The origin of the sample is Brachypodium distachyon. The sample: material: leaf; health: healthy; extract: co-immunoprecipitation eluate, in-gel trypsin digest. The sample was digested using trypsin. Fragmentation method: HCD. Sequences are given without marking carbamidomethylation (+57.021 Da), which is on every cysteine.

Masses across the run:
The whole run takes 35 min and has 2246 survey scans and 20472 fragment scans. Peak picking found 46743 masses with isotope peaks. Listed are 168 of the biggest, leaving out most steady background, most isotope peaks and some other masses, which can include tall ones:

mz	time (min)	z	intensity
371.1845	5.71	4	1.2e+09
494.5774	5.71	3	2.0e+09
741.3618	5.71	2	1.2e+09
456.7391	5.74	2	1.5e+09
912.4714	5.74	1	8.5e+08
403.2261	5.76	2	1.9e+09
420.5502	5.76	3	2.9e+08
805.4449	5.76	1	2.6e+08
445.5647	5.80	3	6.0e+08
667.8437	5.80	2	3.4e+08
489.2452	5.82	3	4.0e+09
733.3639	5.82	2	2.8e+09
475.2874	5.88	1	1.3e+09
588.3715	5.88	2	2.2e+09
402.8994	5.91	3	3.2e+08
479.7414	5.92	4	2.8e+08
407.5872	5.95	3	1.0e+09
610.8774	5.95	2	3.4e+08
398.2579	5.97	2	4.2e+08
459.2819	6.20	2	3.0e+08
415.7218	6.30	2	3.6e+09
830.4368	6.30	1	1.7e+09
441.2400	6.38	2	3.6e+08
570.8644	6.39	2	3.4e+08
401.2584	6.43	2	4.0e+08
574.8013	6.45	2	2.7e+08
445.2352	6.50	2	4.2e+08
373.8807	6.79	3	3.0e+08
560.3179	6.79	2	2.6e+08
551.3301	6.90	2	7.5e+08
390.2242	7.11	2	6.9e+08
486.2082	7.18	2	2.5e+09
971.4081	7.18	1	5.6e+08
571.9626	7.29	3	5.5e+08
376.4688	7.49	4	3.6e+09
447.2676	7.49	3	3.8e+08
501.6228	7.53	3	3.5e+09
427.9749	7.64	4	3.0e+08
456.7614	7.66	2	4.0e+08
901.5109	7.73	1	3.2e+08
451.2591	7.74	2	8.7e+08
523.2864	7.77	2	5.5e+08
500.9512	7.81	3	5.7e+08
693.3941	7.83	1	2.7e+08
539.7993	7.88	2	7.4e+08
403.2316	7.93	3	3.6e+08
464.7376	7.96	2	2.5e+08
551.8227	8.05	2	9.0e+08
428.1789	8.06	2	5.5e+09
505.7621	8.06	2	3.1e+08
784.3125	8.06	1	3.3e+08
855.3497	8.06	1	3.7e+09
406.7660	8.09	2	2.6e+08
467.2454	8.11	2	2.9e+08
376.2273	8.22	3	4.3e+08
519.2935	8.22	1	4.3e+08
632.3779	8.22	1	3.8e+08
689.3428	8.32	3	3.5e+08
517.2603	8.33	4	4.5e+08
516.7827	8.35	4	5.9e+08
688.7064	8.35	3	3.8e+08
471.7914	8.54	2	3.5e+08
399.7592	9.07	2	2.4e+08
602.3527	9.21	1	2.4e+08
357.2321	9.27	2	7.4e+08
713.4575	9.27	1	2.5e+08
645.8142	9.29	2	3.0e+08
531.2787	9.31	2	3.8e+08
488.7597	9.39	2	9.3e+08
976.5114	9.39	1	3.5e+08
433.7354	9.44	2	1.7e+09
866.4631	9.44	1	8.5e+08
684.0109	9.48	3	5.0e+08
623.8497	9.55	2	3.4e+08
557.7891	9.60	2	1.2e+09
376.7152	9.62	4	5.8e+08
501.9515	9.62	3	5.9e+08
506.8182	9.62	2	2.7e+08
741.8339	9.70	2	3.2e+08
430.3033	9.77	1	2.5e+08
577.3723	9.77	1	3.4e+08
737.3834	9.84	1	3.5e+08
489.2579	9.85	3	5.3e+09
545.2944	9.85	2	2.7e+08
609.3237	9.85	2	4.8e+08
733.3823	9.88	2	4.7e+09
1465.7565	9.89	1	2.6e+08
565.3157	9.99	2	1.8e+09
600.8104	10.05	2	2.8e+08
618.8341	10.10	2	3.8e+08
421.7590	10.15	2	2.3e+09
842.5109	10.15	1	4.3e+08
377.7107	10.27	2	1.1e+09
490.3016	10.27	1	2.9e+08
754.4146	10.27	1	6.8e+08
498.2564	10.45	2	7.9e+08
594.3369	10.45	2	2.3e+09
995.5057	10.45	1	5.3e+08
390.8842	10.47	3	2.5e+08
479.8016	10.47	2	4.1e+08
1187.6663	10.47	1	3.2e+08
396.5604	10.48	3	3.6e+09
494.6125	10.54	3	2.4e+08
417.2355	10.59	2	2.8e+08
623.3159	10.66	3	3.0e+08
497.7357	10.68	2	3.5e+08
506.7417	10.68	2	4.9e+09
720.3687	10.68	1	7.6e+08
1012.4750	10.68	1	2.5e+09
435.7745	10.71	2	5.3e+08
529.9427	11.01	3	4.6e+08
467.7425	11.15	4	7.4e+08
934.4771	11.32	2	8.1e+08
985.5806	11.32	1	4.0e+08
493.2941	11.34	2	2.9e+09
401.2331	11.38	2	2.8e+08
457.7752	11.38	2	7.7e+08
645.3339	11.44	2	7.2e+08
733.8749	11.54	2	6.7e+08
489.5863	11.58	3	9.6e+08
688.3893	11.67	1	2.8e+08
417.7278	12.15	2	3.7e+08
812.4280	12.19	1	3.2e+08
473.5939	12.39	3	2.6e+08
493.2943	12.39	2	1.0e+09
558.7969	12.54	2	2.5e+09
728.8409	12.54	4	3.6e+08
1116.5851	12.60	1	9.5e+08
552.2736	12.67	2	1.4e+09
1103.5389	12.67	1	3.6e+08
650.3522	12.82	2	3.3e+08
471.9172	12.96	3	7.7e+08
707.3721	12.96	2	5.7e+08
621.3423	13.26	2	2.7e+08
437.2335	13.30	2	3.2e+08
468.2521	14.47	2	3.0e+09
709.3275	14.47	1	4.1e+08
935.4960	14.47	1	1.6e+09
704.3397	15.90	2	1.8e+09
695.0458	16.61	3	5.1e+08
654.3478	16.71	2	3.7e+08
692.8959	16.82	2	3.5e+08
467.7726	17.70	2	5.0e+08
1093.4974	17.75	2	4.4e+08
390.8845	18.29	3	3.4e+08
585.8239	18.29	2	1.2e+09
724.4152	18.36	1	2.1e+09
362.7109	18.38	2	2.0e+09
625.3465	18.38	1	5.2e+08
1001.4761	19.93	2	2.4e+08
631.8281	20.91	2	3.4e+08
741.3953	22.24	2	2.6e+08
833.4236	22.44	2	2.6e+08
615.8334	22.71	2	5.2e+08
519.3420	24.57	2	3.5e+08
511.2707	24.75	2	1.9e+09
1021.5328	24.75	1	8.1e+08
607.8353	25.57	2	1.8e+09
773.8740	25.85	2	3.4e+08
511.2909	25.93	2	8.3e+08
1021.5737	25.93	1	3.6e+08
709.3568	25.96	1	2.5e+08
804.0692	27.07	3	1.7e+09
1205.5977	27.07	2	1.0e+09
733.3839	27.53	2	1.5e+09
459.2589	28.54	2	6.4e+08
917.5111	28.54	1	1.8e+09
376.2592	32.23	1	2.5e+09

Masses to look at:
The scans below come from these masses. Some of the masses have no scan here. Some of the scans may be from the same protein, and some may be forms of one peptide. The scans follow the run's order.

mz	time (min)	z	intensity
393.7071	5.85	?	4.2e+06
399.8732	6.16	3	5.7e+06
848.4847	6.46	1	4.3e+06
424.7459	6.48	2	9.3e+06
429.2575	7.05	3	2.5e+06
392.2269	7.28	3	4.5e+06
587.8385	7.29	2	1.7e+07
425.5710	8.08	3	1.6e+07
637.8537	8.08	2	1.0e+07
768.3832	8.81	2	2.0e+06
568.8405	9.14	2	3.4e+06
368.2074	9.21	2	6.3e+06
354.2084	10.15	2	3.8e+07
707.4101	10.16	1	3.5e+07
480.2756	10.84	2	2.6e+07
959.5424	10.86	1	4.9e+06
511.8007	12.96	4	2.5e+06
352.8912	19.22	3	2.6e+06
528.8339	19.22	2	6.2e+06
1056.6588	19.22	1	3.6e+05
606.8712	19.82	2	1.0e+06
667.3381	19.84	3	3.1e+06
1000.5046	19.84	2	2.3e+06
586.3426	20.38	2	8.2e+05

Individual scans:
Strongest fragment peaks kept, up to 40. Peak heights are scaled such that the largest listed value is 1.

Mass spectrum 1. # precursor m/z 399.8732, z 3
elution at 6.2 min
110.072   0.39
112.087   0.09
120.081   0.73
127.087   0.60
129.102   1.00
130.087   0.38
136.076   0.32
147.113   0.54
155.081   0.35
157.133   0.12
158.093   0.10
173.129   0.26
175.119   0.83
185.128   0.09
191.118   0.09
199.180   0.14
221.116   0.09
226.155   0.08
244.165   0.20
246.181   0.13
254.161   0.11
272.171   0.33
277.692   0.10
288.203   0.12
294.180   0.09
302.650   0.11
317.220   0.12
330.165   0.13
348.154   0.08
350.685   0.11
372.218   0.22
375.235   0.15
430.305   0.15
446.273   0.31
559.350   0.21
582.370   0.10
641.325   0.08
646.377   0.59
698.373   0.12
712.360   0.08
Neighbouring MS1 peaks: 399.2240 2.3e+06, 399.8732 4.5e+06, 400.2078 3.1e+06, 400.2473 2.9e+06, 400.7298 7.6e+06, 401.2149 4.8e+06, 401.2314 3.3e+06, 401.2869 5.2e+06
Suggested sequence: KYGHAFEAFK
Match confidence: good, 90%
From: S1 motif domain-containing protein (LOC100823707, I1H6G3)
Ions assigned:
147.113	y1
294.180	y2
641.325	y5
712.360	y6
129.102	y1-H2O
130.087	y1-NH3
348.154	internal-AFE
110.072	imm H
120.081	imm F
136.076	imm Y

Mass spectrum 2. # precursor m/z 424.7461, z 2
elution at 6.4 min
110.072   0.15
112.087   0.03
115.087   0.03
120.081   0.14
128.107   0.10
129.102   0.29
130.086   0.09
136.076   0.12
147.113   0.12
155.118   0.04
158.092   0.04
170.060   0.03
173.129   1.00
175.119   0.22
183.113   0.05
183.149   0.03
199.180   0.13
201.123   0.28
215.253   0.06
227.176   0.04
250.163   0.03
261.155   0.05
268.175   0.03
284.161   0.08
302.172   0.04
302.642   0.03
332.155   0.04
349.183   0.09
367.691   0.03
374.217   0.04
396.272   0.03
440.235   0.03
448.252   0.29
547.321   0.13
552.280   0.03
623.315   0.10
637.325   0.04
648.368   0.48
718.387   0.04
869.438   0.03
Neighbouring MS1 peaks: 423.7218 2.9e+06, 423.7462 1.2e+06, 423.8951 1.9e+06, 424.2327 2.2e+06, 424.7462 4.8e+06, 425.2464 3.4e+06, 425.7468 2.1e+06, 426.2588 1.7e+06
Suggested sequence: SITVVSSR
Match confidence: firm, 98%
From: peptidylprolyl isomerase (LOC100831262, I1HWE4)
Ions assigned:
175.119	y1
349.183	y3
448.252	y4
547.321	y5
648.368	y6
201.123	b2
302.172	b3
158.092	y1-NH3
332.155	y3-NH3
183.113	b2-H2O
284.161	b3-H2O
173.129	a2
112.087	imm R-NH3

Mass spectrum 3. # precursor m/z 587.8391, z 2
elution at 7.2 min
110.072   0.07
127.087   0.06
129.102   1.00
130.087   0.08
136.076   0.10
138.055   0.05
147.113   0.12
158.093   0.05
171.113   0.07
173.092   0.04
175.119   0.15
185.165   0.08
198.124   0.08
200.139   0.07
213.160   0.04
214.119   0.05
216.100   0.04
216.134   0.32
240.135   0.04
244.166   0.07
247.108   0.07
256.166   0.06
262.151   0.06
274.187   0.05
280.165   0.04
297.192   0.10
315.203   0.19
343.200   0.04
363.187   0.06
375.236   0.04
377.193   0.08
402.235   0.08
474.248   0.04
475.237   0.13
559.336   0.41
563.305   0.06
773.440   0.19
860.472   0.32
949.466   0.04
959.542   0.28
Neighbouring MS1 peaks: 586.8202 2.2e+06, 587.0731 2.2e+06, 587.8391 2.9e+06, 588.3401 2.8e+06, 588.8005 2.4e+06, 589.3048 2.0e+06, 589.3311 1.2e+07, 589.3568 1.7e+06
Suggested sequence: SKVSPLSLSEK
Match confidence: firm, 99%
From: Small ribosomal subunit protein uS14c (rps14, B3TN49)
Ions assigned:
147.113	y1
363.187	y3
563.305	y5
773.440	y7
860.472	y8
959.542	y9
216.134	b2
315.203	b3
402.235	b4
129.102	y1-H2O
130.087	y1-NH3
198.124	b2-H2O
297.192	b3-H2O

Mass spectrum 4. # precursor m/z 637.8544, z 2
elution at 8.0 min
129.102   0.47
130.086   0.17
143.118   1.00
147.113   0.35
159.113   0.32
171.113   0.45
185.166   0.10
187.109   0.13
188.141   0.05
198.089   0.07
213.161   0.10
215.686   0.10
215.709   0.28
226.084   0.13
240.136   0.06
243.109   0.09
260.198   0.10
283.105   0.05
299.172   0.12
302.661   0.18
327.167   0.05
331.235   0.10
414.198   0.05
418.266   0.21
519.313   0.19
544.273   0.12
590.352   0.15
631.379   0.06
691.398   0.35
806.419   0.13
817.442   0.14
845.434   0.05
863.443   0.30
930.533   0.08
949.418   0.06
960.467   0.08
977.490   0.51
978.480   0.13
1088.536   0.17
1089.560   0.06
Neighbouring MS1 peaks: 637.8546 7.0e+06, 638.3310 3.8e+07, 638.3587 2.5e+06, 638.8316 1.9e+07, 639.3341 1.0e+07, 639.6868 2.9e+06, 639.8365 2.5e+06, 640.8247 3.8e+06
Suggested sequence: SVGTLGEADLKGK
Match confidence: good, 90%
From: Phosphoglycerate kinase (LOC100822858, I1HXP1)
Ions assigned:
147.113	y1
631.379	y6
817.442	y8
930.533	y9
187.109	b2
129.102	y1-H2O
130.086	y1-NH3
327.167	b4-H2O
159.113	a2
Further peaks fit a co-eluting peptide: GLQNGDTATSAIK (2+, m/z 638.33): b2 171.113, y2 260.198, b3 299.172, y3 331.235, y4 418.266, y5 519.313, y6 590.352, y7 691.398, y9 863.443, y10 977.490

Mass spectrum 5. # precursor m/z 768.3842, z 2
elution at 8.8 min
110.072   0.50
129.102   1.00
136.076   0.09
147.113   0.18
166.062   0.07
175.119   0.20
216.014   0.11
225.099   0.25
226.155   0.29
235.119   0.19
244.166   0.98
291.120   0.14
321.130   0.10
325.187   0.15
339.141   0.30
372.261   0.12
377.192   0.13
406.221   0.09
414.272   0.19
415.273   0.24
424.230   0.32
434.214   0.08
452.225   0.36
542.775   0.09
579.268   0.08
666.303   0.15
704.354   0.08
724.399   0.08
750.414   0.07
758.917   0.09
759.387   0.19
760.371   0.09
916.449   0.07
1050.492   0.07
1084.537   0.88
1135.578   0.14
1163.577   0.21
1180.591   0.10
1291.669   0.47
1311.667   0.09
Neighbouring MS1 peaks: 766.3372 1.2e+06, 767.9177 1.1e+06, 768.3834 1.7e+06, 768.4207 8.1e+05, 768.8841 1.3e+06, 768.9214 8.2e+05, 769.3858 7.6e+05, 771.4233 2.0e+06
Suggested sequence: HSNIPAHISPCFR
Match confidence: firm, 99%
From: Small ribosomal subunit protein uS17 N-terminal domain-containing protein (LOC100832014, I1J1S0)
Ions assigned:
175.119	y1
579.268	y4
666.303	y5
916.449	y7
1084.537	y9
542.775	y9++
1311.667	y11
225.099	b2
339.141	b3
452.225	b4
1180.591	y10-NH3
321.130	b3-H2O
434.214	b4-H2O
424.230	a4
325.187	internal-NIP
110.072	imm H

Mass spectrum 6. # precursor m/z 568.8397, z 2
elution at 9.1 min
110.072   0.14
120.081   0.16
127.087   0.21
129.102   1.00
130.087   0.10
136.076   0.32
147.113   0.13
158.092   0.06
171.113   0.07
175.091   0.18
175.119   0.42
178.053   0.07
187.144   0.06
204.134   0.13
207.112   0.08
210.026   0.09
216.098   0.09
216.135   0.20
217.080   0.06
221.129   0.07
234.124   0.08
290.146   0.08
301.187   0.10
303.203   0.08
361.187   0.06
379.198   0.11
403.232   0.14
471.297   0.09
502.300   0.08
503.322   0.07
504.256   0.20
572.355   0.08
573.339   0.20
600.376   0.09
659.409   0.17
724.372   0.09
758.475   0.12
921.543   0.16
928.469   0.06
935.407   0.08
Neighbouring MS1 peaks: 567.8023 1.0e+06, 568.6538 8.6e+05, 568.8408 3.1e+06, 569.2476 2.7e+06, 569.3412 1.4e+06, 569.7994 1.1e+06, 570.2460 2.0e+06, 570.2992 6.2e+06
Suggested sequence: SKYVGVSLVGK
Match confidence: firm, 99%
From: D-3-phosphoglycerate dehydrogenase (LOC100823115, I1GVP5)
Ions assigned:
147.113	y1
204.134	y2
303.203	y3
503.322	y5
659.409	y7
758.475	y8
921.543	y9
216.135	b2
379.198	b3
129.102	y1-H2O
130.087	y1-NH3
361.187	b3-H2O
136.076	imm Y

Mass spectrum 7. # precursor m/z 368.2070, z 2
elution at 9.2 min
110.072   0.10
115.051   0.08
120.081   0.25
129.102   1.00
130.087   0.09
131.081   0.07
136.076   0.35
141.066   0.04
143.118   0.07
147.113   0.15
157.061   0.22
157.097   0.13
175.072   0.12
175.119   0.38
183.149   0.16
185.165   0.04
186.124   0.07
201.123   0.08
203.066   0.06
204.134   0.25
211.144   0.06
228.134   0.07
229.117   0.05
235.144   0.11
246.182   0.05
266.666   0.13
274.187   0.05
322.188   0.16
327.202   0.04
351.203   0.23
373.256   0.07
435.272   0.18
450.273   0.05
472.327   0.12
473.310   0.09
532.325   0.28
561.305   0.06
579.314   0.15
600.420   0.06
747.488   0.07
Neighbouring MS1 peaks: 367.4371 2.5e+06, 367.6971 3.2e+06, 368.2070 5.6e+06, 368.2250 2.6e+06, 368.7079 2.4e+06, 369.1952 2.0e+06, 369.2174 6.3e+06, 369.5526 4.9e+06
Suggested sequence: GVEVFGK
Match confidence: good, 95%
From: UspA domain-containing protein (LOC100839206, I1HCF1)
Ions assigned:
147.113	y1
204.134	y2
351.203	y3
450.273	y4
579.314	y5
157.097	b2
130.087	y1-NH3
186.124	y2-H2O
561.305	y5-H2O
129.102	a2
201.123	internal-VE-CO
229.117	internal-VE
120.081	imm F

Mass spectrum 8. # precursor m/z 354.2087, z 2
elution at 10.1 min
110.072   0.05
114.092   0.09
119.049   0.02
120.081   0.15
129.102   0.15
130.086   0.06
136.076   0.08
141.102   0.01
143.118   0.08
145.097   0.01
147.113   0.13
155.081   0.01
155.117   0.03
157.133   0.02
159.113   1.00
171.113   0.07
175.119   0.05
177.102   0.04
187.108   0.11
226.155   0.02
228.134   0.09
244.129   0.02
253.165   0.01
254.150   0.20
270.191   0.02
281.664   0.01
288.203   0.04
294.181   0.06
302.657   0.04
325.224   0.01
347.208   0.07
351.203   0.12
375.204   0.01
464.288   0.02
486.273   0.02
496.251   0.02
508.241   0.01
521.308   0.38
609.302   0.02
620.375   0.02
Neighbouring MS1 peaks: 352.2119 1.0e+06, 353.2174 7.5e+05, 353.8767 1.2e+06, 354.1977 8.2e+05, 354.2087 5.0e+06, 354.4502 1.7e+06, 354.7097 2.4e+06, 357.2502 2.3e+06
Suggested sequence: SVGLGFK
Match confidence: firm, 99%
From: Small ribosomal subunit protein uS17 N-terminal domain-containing protein (LOC100832014, I1J1S0)
Ions assigned:
147.113	y1
294.181	y2
351.203	y3
464.288	y4
521.308	y5
620.375	y6
187.108	b2
244.129	b3
129.102	y1-H2O
130.086	y1-NH3
159.113	a2
143.118	internal-GL-CO
171.113	internal-GL
228.134	internal-GLG
375.204	internal-GLGF
120.081	imm F

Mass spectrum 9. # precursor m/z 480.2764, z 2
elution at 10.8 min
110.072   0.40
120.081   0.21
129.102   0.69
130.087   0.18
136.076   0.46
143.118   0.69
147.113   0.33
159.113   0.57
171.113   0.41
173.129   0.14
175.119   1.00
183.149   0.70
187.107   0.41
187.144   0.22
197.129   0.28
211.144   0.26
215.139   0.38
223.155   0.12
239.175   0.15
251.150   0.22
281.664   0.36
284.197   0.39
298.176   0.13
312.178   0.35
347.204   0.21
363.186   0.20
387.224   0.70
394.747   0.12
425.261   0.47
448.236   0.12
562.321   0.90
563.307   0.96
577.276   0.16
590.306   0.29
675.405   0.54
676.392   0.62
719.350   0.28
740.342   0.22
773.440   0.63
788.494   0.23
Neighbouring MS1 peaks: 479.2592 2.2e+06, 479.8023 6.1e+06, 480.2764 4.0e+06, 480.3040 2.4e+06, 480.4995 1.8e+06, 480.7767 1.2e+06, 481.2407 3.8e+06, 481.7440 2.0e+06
Against scan 3, the neutral mass is about 215.13 Da lighter. Recurring here: scan 3's y1, y3, y5 and y7. Shifted by that mass: that scan's b4 to 187.107 (b2 here).
Suggested sequence: VSPLSLSEK
Match confidence: firm, 99%
From: Small ribosomal subunit protein uS14c (rps14, B3TN49)
Ions assigned:
147.113	y1
363.186	y3
563.307	y5
676.392	y6
773.440	y7
387.224	y7++
187.107	b2
129.102	y1-H2O
130.087	y1-NH3
159.113	a2
298.176	internal-SPL

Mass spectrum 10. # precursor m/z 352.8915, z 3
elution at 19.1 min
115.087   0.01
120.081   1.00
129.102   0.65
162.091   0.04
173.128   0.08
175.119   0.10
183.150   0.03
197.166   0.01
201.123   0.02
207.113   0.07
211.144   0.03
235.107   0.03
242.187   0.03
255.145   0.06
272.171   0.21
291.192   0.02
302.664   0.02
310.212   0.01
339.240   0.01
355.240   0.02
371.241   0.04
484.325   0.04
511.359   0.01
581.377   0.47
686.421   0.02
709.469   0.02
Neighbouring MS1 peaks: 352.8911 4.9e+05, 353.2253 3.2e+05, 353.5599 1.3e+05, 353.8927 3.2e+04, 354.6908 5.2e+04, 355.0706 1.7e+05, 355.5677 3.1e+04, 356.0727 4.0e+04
Suggested sequence: FSLKPLVPR
Match confidence: firm, 99%
From: Phosphoglycerate kinase (LOC100822858, I1HXP1)
Ions assigned:
175.119	y1
272.171	y2
371.241	y3
484.325	y4
581.377	y5
291.192	y5++
709.469	y6
355.240	y6++
235.107	b2
686.421	b6
255.145	y2-NH3
207.113	a2
173.128	internal-SL-CO
183.150	internal-PL-CO
201.123	internal-SL
211.144	internal-PL
242.187	internal-LK
310.212	internal-PLV
339.240	internal-LKP
120.081	imm F

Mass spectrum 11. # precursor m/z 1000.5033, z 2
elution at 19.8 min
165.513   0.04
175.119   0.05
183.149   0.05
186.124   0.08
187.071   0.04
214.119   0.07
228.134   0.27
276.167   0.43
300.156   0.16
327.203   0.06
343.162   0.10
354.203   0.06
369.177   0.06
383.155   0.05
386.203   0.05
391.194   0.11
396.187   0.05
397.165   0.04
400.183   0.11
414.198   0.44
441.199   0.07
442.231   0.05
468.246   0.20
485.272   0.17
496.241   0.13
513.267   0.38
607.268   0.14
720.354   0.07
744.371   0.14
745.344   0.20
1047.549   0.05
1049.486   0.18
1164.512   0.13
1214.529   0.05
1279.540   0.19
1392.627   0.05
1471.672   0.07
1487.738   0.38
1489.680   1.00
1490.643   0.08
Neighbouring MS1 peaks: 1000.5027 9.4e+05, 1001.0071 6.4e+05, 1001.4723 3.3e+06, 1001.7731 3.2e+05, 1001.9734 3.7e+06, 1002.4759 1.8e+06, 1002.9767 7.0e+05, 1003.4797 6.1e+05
Suggested sequence: ADLNVPLDDAQKITDDTR
Match confidence: firm, 99%
From: Phosphoglycerate kinase (LOC100822858, I1HXP1)
Ions assigned:
175.119	y1
276.167	y2
391.194	y3
607.268	y5
720.354	y6
1047.549	y9
1487.738	y13
744.371	y13++
187.071	b2
300.156	b3
414.198	b4
513.267	b5
396.187	b4-H2O
496.241	b5-NH3
386.203	a4
485.272	a5
186.124	internal-NV-CO
214.119	internal-NV
228.134	internal-LN
327.203	internal-LNV
343.162	internal-DLN
441.199	internal-PLDD
442.231	internal-DLNV

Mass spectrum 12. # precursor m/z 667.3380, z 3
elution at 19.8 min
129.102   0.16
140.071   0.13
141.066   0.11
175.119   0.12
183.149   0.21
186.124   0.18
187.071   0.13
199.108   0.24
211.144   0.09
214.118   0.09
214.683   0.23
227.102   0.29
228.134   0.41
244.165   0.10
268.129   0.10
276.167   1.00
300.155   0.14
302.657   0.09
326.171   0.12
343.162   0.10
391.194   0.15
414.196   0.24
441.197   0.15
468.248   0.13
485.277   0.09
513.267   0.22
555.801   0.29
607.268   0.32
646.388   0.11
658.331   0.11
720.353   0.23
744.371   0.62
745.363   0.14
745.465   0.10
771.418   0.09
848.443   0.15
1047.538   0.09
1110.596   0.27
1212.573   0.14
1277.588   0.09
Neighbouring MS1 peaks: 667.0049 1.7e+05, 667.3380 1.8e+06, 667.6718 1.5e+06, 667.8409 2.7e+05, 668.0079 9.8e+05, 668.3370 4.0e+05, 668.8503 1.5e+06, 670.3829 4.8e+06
Same neutral mass as scan 11, in a different charge state and at about the same time. The peaks in common include scan 11's b5, y1, y2, y3, y5, y6, y9 and y13++.
Suggested sequence: ADLNVPLDDAQKITDDTR
Match confidence: firm, 99%
From: Phosphoglycerate kinase (LOC100822858, I1HXP1)
Ions assigned:
175.119	y1
276.167	y2
391.194	y3
607.268	y5
720.353	y6
848.443	y7
1047.538	y9
1277.588	y11
744.371	y13++
187.071	b2
300.155	b3
414.196	b4
513.267	b5
183.149	internal-PL-CO
186.124	internal-NV-CO
211.144	internal-PL
214.118	internal-NV
228.134	internal-LN
326.171	internal-PLD
343.162	internal-DLN
441.197	internal-PLDD

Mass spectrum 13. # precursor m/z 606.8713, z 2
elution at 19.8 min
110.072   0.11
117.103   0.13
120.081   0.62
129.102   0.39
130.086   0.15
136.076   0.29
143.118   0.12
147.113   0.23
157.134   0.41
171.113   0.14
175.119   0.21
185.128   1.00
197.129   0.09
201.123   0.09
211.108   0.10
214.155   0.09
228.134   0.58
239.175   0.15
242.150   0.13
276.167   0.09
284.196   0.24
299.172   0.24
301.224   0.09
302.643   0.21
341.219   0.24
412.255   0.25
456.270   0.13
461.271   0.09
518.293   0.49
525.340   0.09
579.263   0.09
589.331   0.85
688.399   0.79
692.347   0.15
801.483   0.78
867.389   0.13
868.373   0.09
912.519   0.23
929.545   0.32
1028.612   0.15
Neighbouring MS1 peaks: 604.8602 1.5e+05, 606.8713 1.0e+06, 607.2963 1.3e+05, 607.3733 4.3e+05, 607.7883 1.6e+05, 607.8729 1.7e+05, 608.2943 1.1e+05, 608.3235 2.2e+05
Suggested sequence: LAVQLVAGGSGIK
Match confidence: firm, 99%
From: D-3-phosphoglycerate dehydrogenase (LOC100823115, I1GVP5)
Ions assigned:
147.113	y1
461.271	y5
518.293	y6
589.331	y7
688.399	y8
801.483	y9
929.545	y10
1028.612	y11
185.128	b2
284.196	b3
412.255	b4
525.340	b5
129.102	y1-H2O
130.086	y1-NH3
912.519	y10-NH3
456.270	y10-H2O++
157.134	a2
143.118	internal-AV-CO
171.113	internal-AV
214.155	internal-QL-CO
228.134	internal-VQ
242.150	internal-QL
299.172	internal-AVQ
341.219	internal-VQL

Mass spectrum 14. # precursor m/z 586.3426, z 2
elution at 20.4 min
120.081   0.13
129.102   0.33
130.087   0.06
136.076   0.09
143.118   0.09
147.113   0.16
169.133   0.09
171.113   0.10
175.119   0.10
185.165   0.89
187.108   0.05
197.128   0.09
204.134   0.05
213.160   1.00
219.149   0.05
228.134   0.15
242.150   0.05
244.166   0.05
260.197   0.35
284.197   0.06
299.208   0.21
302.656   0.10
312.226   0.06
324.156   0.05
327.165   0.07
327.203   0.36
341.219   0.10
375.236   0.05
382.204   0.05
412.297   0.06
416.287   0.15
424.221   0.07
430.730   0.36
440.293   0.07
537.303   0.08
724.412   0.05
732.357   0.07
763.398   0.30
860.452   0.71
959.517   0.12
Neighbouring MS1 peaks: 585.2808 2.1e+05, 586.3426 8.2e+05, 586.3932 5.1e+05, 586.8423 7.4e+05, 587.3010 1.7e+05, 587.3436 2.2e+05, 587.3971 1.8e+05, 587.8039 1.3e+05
Suggested sequence: VIVPPELGYGK
Match confidence: firm, 99%
From: peptidylprolyl isomerase (LOC100831262, I1HWE4)
Ions assigned:
147.113	y1
204.134	y2
424.221	y4
537.303	y5
763.398	y7
382.204	y7++
860.452	y8
430.730	y8++
959.517	y9
213.160	b2
312.226	b3
129.102	y1-H2O
130.087	y1-NH3
187.108	y2-NH3
185.165	a2
143.118	internal-LG-CO
169.133	internal-VP-CO
171.113	internal-LG
197.128	internal-VP
324.156	internal-PPE
136.076	imm Y

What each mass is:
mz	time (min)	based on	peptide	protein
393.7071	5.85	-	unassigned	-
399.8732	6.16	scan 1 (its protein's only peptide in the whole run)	KYGHAFEAFK	S1 motif domain-containing protein (I1H6G3) (rests on one peptide)
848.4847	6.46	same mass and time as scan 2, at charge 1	SITVVSSR	peptidylprolyl isomerase (I1HWE4)
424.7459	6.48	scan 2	SITVVSSR	peptidylprolyl isomerase (I1HWE4)
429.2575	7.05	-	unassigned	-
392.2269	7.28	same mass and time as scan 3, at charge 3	SKVSPLSLSEK	rps14
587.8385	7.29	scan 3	SKVSPLSLSEK	rps14
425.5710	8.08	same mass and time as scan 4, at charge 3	SVGTLGEADLKGK	Phosphoglycerate kinase (I1HXP1)
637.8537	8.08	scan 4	SVGTLGEADLKGK	Phosphoglycerate kinase (I1HXP1)
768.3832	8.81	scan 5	HSNIPAHISPCFR	Small ribosomal subunit protein uS17 N-terminal domain-containing protein (I1J1S0)
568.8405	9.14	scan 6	SKYVGVSLVGK	D-3-phosphoglycerate dehydrogenase (I1GVP5)
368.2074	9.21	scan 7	GVEVFGK	UspA domain-containing protein (I1HCF1)
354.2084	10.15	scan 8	SVGLGFK	Small ribosomal subunit protein uS17 N-terminal domain-containing protein (I1J1S0)
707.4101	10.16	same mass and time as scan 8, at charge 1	SVGLGFK	Small ribosomal subunit protein uS17 N-terminal domain-containing protein (I1J1S0)
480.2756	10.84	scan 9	VSPLSLSEK	rps14
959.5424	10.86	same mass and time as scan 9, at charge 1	VSPLSLSEK	rps14
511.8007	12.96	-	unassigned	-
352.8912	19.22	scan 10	FSLKPLVPR	Phosphoglycerate kinase (I1HXP1)
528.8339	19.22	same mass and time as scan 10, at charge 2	FSLKPLVPR	Phosphoglycerate kinase (I1HXP1)
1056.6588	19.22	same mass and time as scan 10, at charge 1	FSLKPLVPR	Phosphoglycerate kinase (I1HXP1)
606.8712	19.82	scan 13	LAVQLVAGGSGIK	D-3-phosphoglycerate dehydrogenase (I1GVP5)
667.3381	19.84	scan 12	ADLNVPLDDAQKITDDTR	Phosphoglycerate kinase (I1HXP1)
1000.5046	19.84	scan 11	ADLNVPLDDAQKITDDTR	Phosphoglycerate kinase (I1HXP1)
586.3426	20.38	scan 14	VIVPPELGYGK	peptidylprolyl isomerase (I1HWE4)

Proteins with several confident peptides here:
- Scans 2 and 14: 2 peptides of peptidylprolyl isomerase (LOC100831262, I1HWE4). These scans cover residues 117-124 and 190-200 of its 227 residues.
- Scans 3 and 9: 2 peptides of Small ribosomal subunit protein uS14c (rps14, B3TN49). These scans cover residues 33-43 of its 103 residues.
- Scans 4, 10, 11 and 12: 3 peptides of Phosphoglycerate kinase (LOC100822858, I1HXP1). These scans cover residues 6-18, 24-41 and 75-83 of its 401 residues.
- Scans 5 and 8: 2 peptides of Small ribosomal subunit protein uS17 N-terminal domain-containing protein (LOC100832014, I1J1S0). These scans cover residues 38-44 and 105-117 of its 158 residues.
- Scans 6 and 13: 2 peptides of D-3-phosphoglycerate dehydrogenase (LOC100823115, I1GVP5). These scans cover residues 206-216 and 413-425 of its 618 residues.